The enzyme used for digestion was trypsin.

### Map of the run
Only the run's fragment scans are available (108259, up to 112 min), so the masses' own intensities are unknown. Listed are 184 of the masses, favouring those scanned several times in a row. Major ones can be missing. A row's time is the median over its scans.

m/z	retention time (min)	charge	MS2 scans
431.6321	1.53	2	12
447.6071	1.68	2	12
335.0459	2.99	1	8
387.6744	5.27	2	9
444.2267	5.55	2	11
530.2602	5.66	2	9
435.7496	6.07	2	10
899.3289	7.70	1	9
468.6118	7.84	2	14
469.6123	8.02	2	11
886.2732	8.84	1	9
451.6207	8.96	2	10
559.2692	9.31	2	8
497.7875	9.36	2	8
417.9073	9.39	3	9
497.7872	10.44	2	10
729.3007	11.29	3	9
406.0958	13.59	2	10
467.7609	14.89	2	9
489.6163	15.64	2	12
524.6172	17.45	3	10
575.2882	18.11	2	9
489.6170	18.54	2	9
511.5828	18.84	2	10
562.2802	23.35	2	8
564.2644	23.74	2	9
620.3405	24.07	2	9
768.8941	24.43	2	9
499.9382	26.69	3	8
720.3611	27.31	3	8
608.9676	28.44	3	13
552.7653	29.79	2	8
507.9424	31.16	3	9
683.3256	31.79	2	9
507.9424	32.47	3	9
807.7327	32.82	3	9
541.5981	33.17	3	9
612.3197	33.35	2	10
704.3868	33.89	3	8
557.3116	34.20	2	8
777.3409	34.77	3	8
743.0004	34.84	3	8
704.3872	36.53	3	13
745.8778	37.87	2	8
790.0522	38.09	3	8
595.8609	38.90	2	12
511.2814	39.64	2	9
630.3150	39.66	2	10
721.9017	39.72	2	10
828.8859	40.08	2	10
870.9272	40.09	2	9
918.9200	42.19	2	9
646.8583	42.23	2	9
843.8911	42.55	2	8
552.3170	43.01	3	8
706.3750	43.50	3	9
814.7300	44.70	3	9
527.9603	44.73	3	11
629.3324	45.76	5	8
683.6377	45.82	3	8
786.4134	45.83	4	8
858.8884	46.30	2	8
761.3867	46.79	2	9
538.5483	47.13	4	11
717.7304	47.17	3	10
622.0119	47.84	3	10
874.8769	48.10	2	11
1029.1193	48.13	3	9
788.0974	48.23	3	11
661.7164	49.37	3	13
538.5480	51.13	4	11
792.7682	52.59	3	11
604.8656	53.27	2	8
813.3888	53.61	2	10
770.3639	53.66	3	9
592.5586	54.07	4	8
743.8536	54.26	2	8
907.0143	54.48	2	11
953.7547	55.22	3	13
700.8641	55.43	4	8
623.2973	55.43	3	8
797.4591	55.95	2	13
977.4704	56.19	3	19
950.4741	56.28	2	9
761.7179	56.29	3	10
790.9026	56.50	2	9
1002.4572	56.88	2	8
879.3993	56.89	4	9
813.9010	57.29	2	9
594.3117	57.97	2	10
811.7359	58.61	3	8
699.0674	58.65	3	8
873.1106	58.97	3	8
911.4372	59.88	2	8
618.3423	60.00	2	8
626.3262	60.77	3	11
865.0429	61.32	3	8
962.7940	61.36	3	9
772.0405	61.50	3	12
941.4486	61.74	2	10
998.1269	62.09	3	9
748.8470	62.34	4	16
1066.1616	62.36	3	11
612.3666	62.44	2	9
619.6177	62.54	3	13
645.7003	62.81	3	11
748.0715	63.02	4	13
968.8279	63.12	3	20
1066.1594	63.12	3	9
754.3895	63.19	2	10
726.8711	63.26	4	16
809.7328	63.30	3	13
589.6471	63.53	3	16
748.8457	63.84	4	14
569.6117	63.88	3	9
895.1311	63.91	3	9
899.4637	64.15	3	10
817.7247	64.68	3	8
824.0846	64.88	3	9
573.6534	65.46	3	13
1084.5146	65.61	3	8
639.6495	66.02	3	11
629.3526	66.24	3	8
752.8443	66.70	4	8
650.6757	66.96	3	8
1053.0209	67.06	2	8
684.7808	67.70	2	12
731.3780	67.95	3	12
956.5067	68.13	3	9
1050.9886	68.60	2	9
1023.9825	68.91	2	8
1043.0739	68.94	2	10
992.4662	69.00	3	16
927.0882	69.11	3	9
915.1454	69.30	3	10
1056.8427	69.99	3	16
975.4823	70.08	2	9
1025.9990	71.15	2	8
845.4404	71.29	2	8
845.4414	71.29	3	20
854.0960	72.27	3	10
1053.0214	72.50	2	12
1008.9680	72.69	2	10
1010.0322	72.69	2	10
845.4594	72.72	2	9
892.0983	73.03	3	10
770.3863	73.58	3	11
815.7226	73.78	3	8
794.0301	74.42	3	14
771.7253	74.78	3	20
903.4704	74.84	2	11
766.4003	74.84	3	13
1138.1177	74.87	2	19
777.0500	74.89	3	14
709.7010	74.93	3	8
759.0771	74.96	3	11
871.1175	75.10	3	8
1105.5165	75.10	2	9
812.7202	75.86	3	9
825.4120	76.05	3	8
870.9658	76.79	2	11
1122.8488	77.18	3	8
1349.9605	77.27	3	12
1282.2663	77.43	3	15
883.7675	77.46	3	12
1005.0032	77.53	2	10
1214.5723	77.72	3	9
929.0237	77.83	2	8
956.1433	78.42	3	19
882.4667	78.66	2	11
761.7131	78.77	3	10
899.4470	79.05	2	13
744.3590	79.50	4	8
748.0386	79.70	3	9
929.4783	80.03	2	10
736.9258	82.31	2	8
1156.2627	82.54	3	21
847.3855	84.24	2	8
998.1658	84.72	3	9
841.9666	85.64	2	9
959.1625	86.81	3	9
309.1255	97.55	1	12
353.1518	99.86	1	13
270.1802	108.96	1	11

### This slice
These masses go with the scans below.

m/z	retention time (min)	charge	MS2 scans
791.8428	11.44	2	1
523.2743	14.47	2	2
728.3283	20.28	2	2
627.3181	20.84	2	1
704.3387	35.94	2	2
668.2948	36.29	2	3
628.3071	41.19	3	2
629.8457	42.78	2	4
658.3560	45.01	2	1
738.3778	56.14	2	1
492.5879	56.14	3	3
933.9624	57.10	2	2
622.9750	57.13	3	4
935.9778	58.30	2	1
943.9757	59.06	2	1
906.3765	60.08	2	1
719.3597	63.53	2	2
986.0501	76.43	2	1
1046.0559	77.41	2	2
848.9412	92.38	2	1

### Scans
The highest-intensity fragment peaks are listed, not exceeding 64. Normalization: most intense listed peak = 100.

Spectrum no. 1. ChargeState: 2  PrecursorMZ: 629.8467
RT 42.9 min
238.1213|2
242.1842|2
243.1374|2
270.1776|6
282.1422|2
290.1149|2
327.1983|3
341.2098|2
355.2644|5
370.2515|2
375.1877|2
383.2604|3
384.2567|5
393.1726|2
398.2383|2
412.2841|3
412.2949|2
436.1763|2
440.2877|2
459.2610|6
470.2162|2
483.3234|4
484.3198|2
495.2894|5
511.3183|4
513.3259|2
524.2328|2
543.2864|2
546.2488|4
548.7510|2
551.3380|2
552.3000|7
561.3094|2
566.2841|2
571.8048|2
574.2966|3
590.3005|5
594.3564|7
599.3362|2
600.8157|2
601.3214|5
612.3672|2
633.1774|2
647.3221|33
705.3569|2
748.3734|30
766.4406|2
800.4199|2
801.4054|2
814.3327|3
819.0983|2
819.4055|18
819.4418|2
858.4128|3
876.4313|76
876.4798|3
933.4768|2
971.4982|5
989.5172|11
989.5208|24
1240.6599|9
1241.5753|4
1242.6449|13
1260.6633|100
Interpreted peaks:
876.4313 → y9
647.3221 → y6
748.3734 → y7
989.5208 → y10
819.4055 → y8
594.3564 → b7-H2O
270.1776 → b3
459.2610 → y4
590.3005 → y5
355.2644 → a4
971.4982 → y10-H2O
483.3234 → a6
511.3183 → b6
858.4128 → y9-H2O
383.2604 → b4
412.2841 → a5
290.1149 → int. TGM
612.3672 → b7
242.1842 → a3
440.2877 → b5
543.2864 → y11-NH3++
801.4054 → y8-H2O
571.8048 → y12-NH3++
800.4199 → b9
Proposed sequence: VGILGATGMVGQR - confident

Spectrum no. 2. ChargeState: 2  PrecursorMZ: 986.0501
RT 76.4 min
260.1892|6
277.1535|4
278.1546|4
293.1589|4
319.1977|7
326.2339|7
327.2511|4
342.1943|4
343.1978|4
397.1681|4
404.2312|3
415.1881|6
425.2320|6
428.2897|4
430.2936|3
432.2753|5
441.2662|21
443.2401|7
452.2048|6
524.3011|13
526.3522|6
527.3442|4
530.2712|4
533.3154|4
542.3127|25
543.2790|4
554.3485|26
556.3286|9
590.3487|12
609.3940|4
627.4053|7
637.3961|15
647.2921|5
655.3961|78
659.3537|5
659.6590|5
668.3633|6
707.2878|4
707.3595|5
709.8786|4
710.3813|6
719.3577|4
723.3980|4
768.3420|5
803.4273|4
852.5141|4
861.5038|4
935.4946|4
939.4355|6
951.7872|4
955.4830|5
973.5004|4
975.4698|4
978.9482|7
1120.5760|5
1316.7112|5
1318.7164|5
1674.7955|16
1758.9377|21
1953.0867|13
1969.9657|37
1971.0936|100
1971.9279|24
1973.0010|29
Interpreted peaks:
1971.0936 → p
655.3961 → b6
554.3485 → b5
1758.9377 → y18
441.2662 → b4
637.3961 → b6-H2O
590.3487 → y6
627.4053 → a6
319.1977 → y3
526.3522 → a5
1120.5760 → y12
1316.7112 → y14
432.2753 → y4
533.3154 → y5
861.5038 → y9
Proposed sequence: LVLDLTPVDGSGLTGTLTAK - probable

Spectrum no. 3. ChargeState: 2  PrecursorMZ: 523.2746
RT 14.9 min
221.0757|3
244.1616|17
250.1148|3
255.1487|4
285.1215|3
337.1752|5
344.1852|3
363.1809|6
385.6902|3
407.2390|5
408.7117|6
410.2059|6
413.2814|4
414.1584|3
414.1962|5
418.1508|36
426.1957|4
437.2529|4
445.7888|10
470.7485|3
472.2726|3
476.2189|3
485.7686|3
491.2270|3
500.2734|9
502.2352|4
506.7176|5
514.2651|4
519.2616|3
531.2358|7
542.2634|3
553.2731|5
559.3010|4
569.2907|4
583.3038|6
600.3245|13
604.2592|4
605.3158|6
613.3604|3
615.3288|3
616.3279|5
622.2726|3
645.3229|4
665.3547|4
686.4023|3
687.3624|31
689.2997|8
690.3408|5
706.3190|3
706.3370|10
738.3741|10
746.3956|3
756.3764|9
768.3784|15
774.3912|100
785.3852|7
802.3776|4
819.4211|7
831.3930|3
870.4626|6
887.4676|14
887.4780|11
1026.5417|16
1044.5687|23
Interpreted peaks:
774.3912 → y7
418.1508 → int. SSQD
687.3624 → y6
244.1616 → y2
600.3245 → y5
887.4780 → y8
756.3764 → y7-H2O
689.2997 → b7
870.4626 → y8-NH3
583.3038 → y5-NH3
514.2651 → p-H2O++
802.3776 → b8
344.1852 → y6++
485.7686 → y9-H2O++
472.2726 → y4
Proposed sequence: GTISSQDIPK - confident

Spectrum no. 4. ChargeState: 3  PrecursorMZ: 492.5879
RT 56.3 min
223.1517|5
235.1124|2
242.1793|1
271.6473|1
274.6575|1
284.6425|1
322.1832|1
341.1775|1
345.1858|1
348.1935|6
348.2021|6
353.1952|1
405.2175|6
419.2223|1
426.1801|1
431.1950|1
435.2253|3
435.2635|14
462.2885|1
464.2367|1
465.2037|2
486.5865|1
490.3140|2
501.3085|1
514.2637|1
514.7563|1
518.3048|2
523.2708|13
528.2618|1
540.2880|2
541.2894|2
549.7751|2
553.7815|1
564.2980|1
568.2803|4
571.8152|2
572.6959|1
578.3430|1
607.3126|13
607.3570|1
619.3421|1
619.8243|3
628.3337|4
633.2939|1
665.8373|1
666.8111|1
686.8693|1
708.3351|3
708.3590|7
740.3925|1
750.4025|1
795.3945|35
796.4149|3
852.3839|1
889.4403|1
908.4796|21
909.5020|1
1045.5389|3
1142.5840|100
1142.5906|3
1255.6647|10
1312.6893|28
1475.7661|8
Interpreted peaks:
795.3945 → y7
1312.6893 → y12
908.4796 → y8
435.2635 → y3
523.2708 → y9++
607.3126 → y5
1255.6647 → y11
708.3590 → y6
405.2175 → int. GIPH
568.2803 → b5
628.3337 → y11++
1142.5906 → y10
1045.5389 → y9
619.8243 → y11-NH3++
435.2253 → b8++
540.2880 → a5
486.5865 → p-H2O+++
514.7563 → y9-NH3++
322.1832 → y2
619.3421 → y11-H2O++
284.6425 → b5++
514.2637 → y9-H2O++
Proposed sequence: YGIPHISTGDIFR - confident

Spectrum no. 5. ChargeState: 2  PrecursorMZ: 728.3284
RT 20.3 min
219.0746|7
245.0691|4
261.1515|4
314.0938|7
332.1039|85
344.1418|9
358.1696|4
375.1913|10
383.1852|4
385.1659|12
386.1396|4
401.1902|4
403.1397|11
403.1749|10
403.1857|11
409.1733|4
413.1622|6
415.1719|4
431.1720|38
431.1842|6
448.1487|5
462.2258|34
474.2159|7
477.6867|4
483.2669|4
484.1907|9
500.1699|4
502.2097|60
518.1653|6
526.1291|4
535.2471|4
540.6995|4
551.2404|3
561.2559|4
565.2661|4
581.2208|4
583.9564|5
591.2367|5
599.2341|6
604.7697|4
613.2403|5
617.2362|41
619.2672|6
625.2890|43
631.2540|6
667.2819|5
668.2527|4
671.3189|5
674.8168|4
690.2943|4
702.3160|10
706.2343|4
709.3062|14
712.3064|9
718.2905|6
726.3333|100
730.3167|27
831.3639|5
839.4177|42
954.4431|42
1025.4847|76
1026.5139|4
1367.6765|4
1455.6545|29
Interpreted peaks:
726.3333 → y6
332.1039 → b3
1025.4847 → y9
502.2097 → b5
625.2890 → y5
839.4177 → y7
954.4431 → y8
617.2362 → b6
431.1720 → b4
462.2258 → y4
730.3167 → b7
709.3062 → y6-NH3
375.1913 → y3
403.1749 → a4
712.3064 → b7-H2O
344.1418 → int. DEV
474.2159 → a5
314.0938 → b3-H2O
413.1622 → b4-H2O
831.3639 → b8
261.1515 → y2
358.1696 → y3-NH3
Proposed sequence: SDEVADITYSNNK - confident

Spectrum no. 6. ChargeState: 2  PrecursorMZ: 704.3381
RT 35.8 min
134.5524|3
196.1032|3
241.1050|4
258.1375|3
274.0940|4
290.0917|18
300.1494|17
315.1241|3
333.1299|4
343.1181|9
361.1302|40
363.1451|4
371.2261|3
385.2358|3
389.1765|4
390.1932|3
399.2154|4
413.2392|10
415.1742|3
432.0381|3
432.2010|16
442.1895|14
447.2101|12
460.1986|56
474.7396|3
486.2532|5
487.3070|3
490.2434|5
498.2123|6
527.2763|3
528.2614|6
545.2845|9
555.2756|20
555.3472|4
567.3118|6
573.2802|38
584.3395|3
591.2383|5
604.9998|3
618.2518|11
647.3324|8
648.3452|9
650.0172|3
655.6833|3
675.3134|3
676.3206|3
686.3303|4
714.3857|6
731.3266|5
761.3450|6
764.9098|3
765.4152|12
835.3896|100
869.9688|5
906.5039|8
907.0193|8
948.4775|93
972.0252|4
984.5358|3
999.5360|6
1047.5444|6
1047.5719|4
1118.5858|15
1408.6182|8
Interpreted peaks:
835.3896 → y9
948.4775 → y10
460.1986 → b5
361.1302 → b4
573.2802 → b6
555.2756 → b6-H2O
290.0917 → b3
1118.5858 → y12
442.1895 → b5-H2O
447.2101 → y5
343.1181 → b4-H2O
545.2845 → a6
647.3324 → y7
761.3450 → b8
1047.5444 → y11
686.3303 → y8-H2O
390.1932 → y4
474.7396 → y10++
Proposed sequence: SSDAVLMGSIGGDAK - probable

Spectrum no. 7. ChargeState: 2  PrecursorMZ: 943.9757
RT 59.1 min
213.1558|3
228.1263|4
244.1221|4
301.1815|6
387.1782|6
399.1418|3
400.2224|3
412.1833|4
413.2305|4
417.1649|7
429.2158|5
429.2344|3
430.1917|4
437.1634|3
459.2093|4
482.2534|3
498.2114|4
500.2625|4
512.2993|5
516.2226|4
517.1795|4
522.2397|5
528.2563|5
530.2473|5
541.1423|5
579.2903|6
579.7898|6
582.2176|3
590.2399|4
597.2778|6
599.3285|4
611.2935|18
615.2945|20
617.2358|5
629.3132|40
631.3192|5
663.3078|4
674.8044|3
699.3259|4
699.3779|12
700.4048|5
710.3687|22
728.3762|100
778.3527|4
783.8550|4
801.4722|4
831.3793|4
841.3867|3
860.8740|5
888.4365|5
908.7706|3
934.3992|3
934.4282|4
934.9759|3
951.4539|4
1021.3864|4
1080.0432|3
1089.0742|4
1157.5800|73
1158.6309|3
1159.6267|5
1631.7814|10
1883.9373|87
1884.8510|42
Interpreted peaks:
728.3762 → b7
1157.5800 → y10
629.3132 → b6
710.3687 → b7-H2O
611.2935 → b6-H2O
579.7898 → y10++ isotope
579.2903 → y10++
500.2625 → b5
459.2093 → y4-H2O
482.2534 → b5-H2O
213.1558 → b2
429.2344 → b4
Proposed sequence: VLSEAEVPPFPIEENSK via the M+2 peak - unlikely

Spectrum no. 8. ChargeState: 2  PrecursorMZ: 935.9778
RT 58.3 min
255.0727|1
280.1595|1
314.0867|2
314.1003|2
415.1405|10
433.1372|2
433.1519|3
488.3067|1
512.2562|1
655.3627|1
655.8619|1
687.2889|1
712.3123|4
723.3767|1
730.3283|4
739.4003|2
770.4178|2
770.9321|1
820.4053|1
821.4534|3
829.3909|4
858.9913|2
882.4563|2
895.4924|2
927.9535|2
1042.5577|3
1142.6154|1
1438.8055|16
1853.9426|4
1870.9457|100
Interpreted peaks:
1870.9457 → p
1438.8055 → y13
415.1405 → b4-H2O
829.3909 → b8
712.3123 → b7-H2O
730.3283 → b7
433.1519 → b4
821.4534 → y7-NH3
1042.5577 → y9
770.4178 → y14++
314.1003 → b3-H2O
895.4924 → y8
739.4003 → y6
488.3067 → y4
Proposed sequence: DDTTPTVVFGVNHDILK - probable

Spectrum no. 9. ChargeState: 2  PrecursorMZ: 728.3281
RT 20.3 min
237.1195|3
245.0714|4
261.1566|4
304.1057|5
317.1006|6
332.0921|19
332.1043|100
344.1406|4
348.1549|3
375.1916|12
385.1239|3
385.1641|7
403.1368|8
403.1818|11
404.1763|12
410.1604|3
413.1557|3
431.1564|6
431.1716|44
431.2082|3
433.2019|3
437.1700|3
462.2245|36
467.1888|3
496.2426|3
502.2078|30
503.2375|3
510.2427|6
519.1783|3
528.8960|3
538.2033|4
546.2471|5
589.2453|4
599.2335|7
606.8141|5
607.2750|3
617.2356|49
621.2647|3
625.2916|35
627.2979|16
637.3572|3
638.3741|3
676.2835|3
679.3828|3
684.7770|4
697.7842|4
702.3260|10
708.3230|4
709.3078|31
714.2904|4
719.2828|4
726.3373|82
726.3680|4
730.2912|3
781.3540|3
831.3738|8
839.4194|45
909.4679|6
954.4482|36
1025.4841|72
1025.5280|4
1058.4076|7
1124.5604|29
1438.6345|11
Same precursor as scan 5 and at about the same time. Recurring here: that scan's y2, y3, y4, y5, y6, y7, y8 and y9.
Interpreted peaks:
332.1043 → b3
726.3373 → y6
1025.4841 → y9
617.2356 → b6
839.4194 → y7
431.1716 → b4
462.2245 → y4
954.4482 → y8
625.2916 → y5
709.3078 → y6-NH3
502.2078 → b5
1124.5604 → y10
627.2979 → y11++
375.1916 → y3
403.1818 → a4
831.3738 → b8
599.2335 → b6-H2O
304.1057 → a3
344.1406 → int. DEV
261.1566 → y2
589.2453 → a6
708.3230 → y6-H2O
413.1557 → b4-H2O
607.2750 → y5-H2O
Proposed sequence: SDEVADITYSNNK - confident

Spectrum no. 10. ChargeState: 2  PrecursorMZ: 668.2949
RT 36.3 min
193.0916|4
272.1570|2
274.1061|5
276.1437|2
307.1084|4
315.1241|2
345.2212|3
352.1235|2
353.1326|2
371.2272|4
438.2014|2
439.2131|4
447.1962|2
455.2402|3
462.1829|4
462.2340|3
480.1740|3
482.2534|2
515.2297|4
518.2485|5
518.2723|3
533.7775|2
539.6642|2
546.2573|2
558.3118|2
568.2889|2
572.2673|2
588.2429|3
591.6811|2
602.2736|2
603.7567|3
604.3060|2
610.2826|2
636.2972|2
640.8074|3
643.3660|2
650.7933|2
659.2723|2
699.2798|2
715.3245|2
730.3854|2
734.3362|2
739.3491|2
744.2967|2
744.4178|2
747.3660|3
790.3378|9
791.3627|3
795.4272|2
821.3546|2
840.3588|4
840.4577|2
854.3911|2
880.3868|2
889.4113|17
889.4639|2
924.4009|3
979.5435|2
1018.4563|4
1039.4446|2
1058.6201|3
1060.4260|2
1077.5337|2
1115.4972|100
Interpreted peaks: nothing assigned
Proposed sequence: none found

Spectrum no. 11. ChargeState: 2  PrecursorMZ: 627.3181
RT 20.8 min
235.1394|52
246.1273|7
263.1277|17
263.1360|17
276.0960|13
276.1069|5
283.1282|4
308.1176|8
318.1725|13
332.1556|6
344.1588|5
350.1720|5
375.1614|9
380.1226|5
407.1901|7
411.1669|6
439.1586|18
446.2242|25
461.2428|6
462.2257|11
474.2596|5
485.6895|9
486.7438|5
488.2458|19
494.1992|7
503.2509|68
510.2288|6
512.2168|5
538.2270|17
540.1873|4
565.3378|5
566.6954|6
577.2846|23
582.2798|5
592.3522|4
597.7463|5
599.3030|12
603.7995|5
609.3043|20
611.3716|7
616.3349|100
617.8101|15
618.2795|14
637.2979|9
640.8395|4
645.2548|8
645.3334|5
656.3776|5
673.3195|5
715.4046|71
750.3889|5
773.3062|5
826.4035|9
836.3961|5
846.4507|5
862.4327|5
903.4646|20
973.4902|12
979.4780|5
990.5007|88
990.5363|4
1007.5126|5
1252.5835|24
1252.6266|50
Interpreted peaks:
616.3349 → y6
990.5007 → y10
715.4046 → y7
503.2509 → y5
235.1394 → a2
1252.6266 → p
446.2242 → y4
577.2846 → y11++
609.3043 → a6
903.4646 → y9
439.1586 → int. YSGM
263.1360 → b2
538.2270 → b5
617.8101 → p-H2O++
318.1725 → y3
973.4902 → y10-NH3
599.3030 → y6-NH3
637.2979 → b6
407.1901 → b4
332.1556 → b3-H2O
750.3889 → b7
486.7438 → y10-H2O++
846.4507 → y8
350.1720 → b3
Proposed sequence: VYSGMVIGQNGK via the M+1 peak - confident

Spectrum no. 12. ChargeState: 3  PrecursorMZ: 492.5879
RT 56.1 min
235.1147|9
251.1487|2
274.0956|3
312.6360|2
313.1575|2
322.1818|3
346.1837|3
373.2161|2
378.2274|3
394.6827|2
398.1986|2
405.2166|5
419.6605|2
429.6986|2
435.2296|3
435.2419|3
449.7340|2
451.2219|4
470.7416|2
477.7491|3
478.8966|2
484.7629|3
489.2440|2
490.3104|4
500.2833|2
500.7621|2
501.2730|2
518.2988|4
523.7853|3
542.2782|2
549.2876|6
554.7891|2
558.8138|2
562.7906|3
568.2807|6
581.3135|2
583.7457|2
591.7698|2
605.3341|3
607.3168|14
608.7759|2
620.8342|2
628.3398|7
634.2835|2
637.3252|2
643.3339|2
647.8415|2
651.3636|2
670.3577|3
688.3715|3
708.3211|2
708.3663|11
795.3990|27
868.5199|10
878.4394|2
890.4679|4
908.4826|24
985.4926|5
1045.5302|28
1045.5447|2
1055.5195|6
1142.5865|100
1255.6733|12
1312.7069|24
The same precursor as scan 4 and at about the same time. Shared peaks include that scan's y6, y7, y8, y9, y10, y11, y11++ and y12.
Interpreted peaks:
1142.5865 → y10
795.3990 → y7
1312.7069 → y12
908.4826 → y8
607.3168 → y5
1255.6733 → y11
708.3663 → y6
628.3398 → y11++
568.2807 → b5
890.4679 → y8-H2O
562.7906 → y10-H2O++
435.2296 → b8++
322.1818 → y2
1045.5447 → y9
647.8415 → y12-H2O++
398.1986 → y7++
251.1487 → int. HI
Proposed sequence: YGIPHISTGDIFR - confident

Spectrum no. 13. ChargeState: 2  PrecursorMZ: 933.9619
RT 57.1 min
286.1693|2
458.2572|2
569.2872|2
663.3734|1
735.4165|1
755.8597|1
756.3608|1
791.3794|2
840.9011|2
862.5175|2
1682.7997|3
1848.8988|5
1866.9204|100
Interpreted peaks:
1866.9204 → p
1682.7997 → y15
569.2872 → b6-H2O
862.5175 → y7
458.2572 → b5
791.3794 → y14++
756.3608 → y13++ isotope
755.8597 → y13++
663.3734 → y5
Proposed sequence: ALTATEGDMDKAVEFLR - probable

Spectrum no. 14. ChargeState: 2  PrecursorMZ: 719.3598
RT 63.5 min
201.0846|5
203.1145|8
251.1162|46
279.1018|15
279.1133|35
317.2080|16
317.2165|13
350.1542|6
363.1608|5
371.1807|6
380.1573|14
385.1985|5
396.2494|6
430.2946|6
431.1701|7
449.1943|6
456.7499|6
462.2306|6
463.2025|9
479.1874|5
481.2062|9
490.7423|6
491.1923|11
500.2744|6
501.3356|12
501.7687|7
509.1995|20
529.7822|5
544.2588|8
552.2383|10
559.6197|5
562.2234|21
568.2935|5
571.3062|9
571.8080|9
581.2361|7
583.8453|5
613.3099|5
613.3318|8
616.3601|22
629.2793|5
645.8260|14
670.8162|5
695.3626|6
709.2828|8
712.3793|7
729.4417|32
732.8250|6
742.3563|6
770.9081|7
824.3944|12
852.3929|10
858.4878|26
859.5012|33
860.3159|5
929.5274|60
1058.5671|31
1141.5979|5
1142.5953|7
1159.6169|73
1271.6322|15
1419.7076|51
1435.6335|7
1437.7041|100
Interpreted peaks:
1159.6169 → y11
929.5274 → y9
251.1162 → a2
279.1133 → b2
729.4417 → y7
1058.5671 → y10
858.4878 → y8
616.3601 → y6
562.2234 → b5-H2O
509.1995 → b4
380.1573 → b3
645.8260 → y12++
317.2165 → y3
501.3356 → y5
491.1923 → b4-H2O
571.8080 → y11-NH3++
571.3062 → y11-H2O++
481.2062 → a4
709.2828 → b6
1142.5953 → y11-NH3
431.1701 → int. TEAE
456.7499 → y9-NH3++
430.2946 → y4
1141.5979 → y11-H2O
529.7822 → y10++
201.0846 → int. EA
Proposed sequence: FMTEAELDALVAK - confident

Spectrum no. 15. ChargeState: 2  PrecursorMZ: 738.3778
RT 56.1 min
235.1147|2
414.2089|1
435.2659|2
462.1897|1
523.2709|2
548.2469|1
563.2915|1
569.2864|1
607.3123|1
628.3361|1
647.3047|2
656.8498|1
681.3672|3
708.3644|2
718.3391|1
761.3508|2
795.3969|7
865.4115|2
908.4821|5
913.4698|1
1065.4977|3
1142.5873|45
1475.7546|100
Same neutral mass as scan 4, at another charge and at about the same time. The peaks in common include scan 4's y3, y5, y6, y7, y8, y9++, y10 and y11++.
Interpreted peaks:
1475.7546 → p
1142.5873 → y10
795.3969 → y7
908.4821 → y8
681.3672 → b6
708.3644 → y6
435.2659 → y3
523.2709 → y9++
607.3123 → y5
563.2915 → y10-NH3++
628.3361 → y11++
656.8498 → y12++
Proposed sequence: YGIPHISTGDIFR - confident

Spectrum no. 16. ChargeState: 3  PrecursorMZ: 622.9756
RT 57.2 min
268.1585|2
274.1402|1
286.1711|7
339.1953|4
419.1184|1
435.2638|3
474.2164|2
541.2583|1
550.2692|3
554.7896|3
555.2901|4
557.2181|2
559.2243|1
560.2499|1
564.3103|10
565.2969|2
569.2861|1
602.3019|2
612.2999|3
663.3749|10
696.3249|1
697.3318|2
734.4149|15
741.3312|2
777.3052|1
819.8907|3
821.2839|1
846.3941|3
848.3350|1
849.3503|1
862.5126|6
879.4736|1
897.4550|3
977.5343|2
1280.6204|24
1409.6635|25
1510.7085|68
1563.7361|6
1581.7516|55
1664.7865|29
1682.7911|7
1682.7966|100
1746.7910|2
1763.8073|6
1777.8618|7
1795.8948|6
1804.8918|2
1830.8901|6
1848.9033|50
The same neutral mass as scan 13, at another charge and at about the same time. Shared peaks include scan 13's y5, y7 and y15.
Interpreted peaks:
1682.7966 → y15
1510.7085 → y13
1581.7516 → y14
1664.7865 → y15-H2O
1409.6635 → y12
1280.6204 → y11
734.4149 → y6
564.3103 → y4
663.3749 → y5
1777.8618 → y16-H2O
286.1711 → b3
1563.7361 → y14-H2O
862.5126 → y7
1795.8948 → y16
339.1953 → b4-H2O
555.2901 → y9++ isotope
554.7896 → y9++
612.2999 → y10++
435.2638 → y3
741.3312 → b8-H2O
977.5343 → y8
569.2861 → b6-H2O
696.3249 → y12-H2O++
274.1402 → int. TAT
419.1184 → int. GDMD
Proposed sequence: ALTATEGDMDKAVEFLR - confident

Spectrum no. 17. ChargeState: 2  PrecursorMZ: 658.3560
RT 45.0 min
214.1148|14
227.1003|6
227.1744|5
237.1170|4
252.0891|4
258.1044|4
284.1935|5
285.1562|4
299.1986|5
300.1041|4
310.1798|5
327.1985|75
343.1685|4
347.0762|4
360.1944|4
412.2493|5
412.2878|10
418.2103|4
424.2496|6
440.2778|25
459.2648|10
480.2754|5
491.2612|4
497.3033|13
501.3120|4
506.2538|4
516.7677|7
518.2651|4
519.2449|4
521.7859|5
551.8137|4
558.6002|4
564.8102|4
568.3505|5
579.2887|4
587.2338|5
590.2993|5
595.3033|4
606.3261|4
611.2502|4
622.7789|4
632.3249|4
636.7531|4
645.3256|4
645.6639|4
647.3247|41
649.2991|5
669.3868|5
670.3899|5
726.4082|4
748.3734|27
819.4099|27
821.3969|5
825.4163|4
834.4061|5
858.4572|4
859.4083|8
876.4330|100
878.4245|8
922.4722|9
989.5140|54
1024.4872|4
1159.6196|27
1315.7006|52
Relative to scan 1, this peptide measures about 57.02 Da heavier. Shared peaks include scan 1's y4, y5, y6, y7, y8, y9 and y10. Shifted by that mass: scan 1's b3 to 327.1985, b4 to 440.2778, b5 to 497.3033, b6 to 568.3505, b7 to 669.3868.
Interpreted peaks:
876.4330 → y9
327.1985 → b3
989.5140 → y10
1315.7006 → p
647.3247 → y6
748.3734 → y7
819.4099 → y8
1159.6196 → y12
440.2778 → b4
214.1148 → b2
497.3033 → b5
412.2878 → a4
459.2648 → y4
859.4083 → y9-NH3
568.3505 → b6
590.2993 → y5
227.1744 → int. IL
284.1935 → int. GIL
669.3868 → b7
360.1944 → y3
285.1562 → int. VGQ
343.1685 → y3-NH3
726.4082 → b8
551.8137 → y11++
Proposed sequence: [+57.0215]-VGILGATGMVGQR - probable

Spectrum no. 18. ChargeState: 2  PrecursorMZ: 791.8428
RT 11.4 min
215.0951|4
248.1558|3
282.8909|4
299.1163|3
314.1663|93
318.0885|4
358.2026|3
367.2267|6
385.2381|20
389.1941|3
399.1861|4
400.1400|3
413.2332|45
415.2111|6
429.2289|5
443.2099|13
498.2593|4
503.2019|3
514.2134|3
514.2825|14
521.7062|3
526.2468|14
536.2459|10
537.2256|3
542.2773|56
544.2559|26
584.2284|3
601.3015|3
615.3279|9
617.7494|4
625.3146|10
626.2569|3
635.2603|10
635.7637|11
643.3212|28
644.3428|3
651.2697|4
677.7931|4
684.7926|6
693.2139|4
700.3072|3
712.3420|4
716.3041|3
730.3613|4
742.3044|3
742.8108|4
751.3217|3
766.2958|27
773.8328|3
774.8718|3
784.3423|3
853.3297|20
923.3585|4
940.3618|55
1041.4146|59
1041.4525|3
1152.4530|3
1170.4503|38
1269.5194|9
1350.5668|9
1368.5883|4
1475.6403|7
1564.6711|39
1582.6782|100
Interpreted peaks:
1582.6782 → p
314.1663 → b3
1041.4146 → y9
542.2773 → b5
940.3618 → y8
413.2332 → b4
1170.4503 → y10
643.3212 → b6
766.2958 → y6
385.2381 → a4
853.3297 → y7
514.2825 → a5
443.2099 → int. DVVE
635.7637 → y11++ isotope
625.3146 → b6-H2O
635.2603 → y11++
536.2459 → y4
1350.5668 → y12-H2O
615.3279 → a6
1269.5194 → y11
684.7926 → y12++
429.2289 → int. VVET
712.3420 → b7-H2O
1368.5883 → y12
318.0885 → int. SDD
742.8108 → y13++ isotope
651.2697 → y5
730.3613 → b7
626.2569 → y11-H2O++
742.3044 → y13++
1152.4530 → y10-H2O
358.2026 → y3-H2O
248.1558 → y2
Proposed sequence: VDVVETSSDDC[+57.0215]QTK - confident

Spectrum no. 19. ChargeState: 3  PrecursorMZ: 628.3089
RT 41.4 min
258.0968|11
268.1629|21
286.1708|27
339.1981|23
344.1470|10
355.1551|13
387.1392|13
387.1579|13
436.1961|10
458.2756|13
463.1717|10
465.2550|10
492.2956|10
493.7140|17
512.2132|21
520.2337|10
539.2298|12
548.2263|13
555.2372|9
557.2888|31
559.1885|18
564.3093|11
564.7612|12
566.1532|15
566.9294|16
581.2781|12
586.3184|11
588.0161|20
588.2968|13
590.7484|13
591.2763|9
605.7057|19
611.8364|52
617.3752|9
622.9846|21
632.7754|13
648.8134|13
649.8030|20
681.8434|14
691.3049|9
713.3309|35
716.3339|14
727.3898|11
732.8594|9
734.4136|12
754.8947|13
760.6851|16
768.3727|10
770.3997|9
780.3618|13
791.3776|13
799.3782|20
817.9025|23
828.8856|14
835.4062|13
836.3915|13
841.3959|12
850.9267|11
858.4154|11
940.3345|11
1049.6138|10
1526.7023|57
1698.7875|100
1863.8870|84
Compared with scan 16, the neutral mass is about 16.00 Da heavier. The peaks in common include that scan's b3, y4 and y6. Moved by the same mass: that scan's y13 to 1526.7023, y15 to 1698.7875.
Interpreted peaks:
1698.7875 → y15
1526.7023 → y13
713.3309 → y12++
286.1708 → b3
339.1981 → b4-H2O
268.1629 → b3-H2O
799.3782 → y14++
566.9294 → y15+++
648.8134 → y11++
734.4136 → y6
564.3093 → y4
Proposed sequence: ALTATEGDM[+15.9949]DKAVEFLR - probable

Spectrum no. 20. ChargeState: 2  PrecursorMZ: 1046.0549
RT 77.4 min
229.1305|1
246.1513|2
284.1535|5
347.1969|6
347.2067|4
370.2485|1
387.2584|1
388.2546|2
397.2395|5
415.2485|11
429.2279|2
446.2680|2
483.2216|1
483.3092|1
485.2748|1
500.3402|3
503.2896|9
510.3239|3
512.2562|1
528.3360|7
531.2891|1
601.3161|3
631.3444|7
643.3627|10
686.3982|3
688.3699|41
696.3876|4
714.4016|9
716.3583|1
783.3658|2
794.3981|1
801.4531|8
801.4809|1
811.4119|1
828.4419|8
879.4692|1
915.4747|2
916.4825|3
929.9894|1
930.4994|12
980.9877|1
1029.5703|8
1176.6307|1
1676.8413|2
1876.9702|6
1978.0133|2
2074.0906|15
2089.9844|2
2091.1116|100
Interpreted peaks:
688.3699 → y7
930.4994 → y9
415.2485 → b4
643.3627 → b6
503.2896 → y5
714.4016 → b7
801.4531 → y8
1029.5703 → y10
828.4419 → b8
631.3444 → y6
528.3360 → b5
1876.9702 → y18
397.2395 → b4-H2O
284.1535 → b3-H2O
347.2067 → y3
696.3876 → b7-H2O
510.3239 → b5-H2O
500.3402 → a5
916.4825 → b9 isotope
915.4747 → b9
1676.8413 → y16
246.1513 → y2
1978.0133 → y19
446.2680 → y4
485.2748 → y5-H2O
229.1305 → y2-NH3
929.9894 → y18-H2O++
811.4119 → b8-NH3
387.2584 → a4
716.3583 → y14-NH3++
1176.6307 → y11
980.9877 → y19-NH3++
Proposed sequence: ITSLLDANSFVEIGQGVTAR - confident

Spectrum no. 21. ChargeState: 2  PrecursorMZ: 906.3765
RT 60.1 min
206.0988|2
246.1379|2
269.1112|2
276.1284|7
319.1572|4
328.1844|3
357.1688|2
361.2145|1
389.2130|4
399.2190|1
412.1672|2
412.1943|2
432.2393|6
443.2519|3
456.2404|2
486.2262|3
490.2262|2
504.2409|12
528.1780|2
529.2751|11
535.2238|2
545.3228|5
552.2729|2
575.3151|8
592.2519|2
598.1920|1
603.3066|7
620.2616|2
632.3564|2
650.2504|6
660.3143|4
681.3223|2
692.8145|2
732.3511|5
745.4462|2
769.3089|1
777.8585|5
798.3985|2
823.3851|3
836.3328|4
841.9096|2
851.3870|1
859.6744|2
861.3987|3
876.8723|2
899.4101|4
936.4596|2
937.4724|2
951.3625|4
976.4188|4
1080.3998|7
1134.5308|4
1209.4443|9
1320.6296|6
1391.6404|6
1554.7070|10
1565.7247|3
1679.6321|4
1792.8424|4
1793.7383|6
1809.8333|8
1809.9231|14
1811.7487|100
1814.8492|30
Interpreted peaks:
1811.7487 → p
504.2409 → b5
1209.4443 → y9
575.3151 → a6
1080.3998 → y8
603.3066 → b6
276.1284 → b3
650.2504 → y5
732.3511 → b7
976.4188 → b9
951.3625 → y7
836.3328 → y6
389.2130 → b4
486.2262 → b5-H2O
861.3987 → b8
535.2238 → y4
Proposed sequence: FGALDVEEDWDC[+57.0215]EAR - confident

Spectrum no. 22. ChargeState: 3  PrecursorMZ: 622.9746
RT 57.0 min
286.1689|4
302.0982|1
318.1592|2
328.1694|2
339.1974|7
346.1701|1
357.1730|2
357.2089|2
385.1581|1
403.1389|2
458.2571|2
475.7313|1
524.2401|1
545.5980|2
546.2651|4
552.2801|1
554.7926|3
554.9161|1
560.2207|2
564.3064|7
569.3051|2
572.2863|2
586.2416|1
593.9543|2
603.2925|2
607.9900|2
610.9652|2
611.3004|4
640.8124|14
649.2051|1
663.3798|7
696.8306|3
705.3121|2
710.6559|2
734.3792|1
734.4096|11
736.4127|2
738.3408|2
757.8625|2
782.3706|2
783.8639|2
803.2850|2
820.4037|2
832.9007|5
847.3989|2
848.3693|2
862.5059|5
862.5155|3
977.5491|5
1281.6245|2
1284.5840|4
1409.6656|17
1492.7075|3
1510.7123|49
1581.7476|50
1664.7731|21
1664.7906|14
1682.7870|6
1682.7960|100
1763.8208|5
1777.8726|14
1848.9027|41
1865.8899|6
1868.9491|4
The same precursor as scan 16 and at about the same time. Shared peaks include scan 16's y6, y7, y8, y9++, y12, y13, y14 and y15.
Interpreted peaks:
1682.7960 → y15
1581.7476 → y14
1510.7123 → y13
1409.6656 → y12
1777.8726 → y16-H2O
1664.7906 → y15-H2O
640.8124 → y11++
734.4096 → y6
663.3798 → y5
564.3064 → y4
339.1974 → b4-H2O
832.9007 → y15-H2O++
977.5491 → y8
286.1689 → b3
554.7926 → y9++
862.5155 → y7
1492.7075 → y13-H2O
696.8306 → y12-NH3++
782.3706 → y14-H2O++
357.2089 → b4
458.2571 → b5
603.2925 → y10-H2O++
302.0982 → int. EGD
Proposed sequence: ALTATEGDMDKAVEFLR - confident

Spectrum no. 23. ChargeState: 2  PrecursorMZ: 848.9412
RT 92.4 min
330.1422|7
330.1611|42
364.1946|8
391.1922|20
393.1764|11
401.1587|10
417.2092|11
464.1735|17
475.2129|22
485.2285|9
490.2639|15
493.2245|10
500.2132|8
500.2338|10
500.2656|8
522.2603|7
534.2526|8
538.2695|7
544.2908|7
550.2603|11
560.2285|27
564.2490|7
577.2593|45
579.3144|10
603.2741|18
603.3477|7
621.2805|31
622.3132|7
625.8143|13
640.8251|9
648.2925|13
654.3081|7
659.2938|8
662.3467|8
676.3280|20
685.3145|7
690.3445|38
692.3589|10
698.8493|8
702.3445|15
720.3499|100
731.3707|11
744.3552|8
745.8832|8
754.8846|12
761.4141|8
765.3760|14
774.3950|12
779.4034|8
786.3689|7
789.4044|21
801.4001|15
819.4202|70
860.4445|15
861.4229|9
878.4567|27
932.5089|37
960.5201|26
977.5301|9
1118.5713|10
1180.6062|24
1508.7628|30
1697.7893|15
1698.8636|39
Interpreted peaks:
720.3499 → b6
819.4202 → b7
330.1611 → b3
690.3445 → y6-H2O
932.5089 → b8
621.2805 → b5
1508.7628 → b13
878.4567 → y8
960.5201 → y9-NH3
475.2129 → b4-H2O
603.2741 → b5-H2O
464.1735 → int. GEYN
490.2639 → int. YQVV
702.3445 → b6-H2O
860.4445 → y8-H2O
801.4001 → b7-H2O
765.3760 → y7
393.1764 → int. TYQ
692.3589 → a6
1118.5713 → b10
579.3144 → y5
493.2245 → b4
861.4229 → y8-NH3
977.5301 → y9
Proposed sequence: DLTYQVVLGEYNLAV - confident

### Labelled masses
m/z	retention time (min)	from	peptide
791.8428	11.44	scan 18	VDVVETSSDDC[+57.0215]QTK
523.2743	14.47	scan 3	GTISSQDIPK
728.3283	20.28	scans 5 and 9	SDEVADITYSNNK
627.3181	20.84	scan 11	VYSGMVIGQNGK via the M+1 peak
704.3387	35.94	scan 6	SSDAVLMGSIGGDAK
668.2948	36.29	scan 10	unlabelled
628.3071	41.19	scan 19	ALTATEGDM[+15.9949]DKAVEFLR
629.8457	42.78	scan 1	VGILGATGMVGQR
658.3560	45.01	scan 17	[+57.0215]-VGILGATGMVGQR
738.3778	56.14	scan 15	YGIPHISTGDIFR
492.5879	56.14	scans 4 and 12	YGIPHISTGDIFR
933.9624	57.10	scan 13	ALTATEGDMDKAVEFLR
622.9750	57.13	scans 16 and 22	ALTATEGDMDKAVEFLR
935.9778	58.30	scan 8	DDTTPTVVFGVNHDILK
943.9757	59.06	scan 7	VLSEAEVPPFPIEENSK via the M+2 peak (only a guess)
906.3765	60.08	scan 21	FGALDVEEDWDC[+57.0215]EAR
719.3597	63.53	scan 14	FMTEAELDALVAK
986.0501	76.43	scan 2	LVLDLTPVDGSGLTGTLTAK
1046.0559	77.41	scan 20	ITSLLDANSFVEIGQGVTAR
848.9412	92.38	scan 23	DLTYQVVLGEYNLAV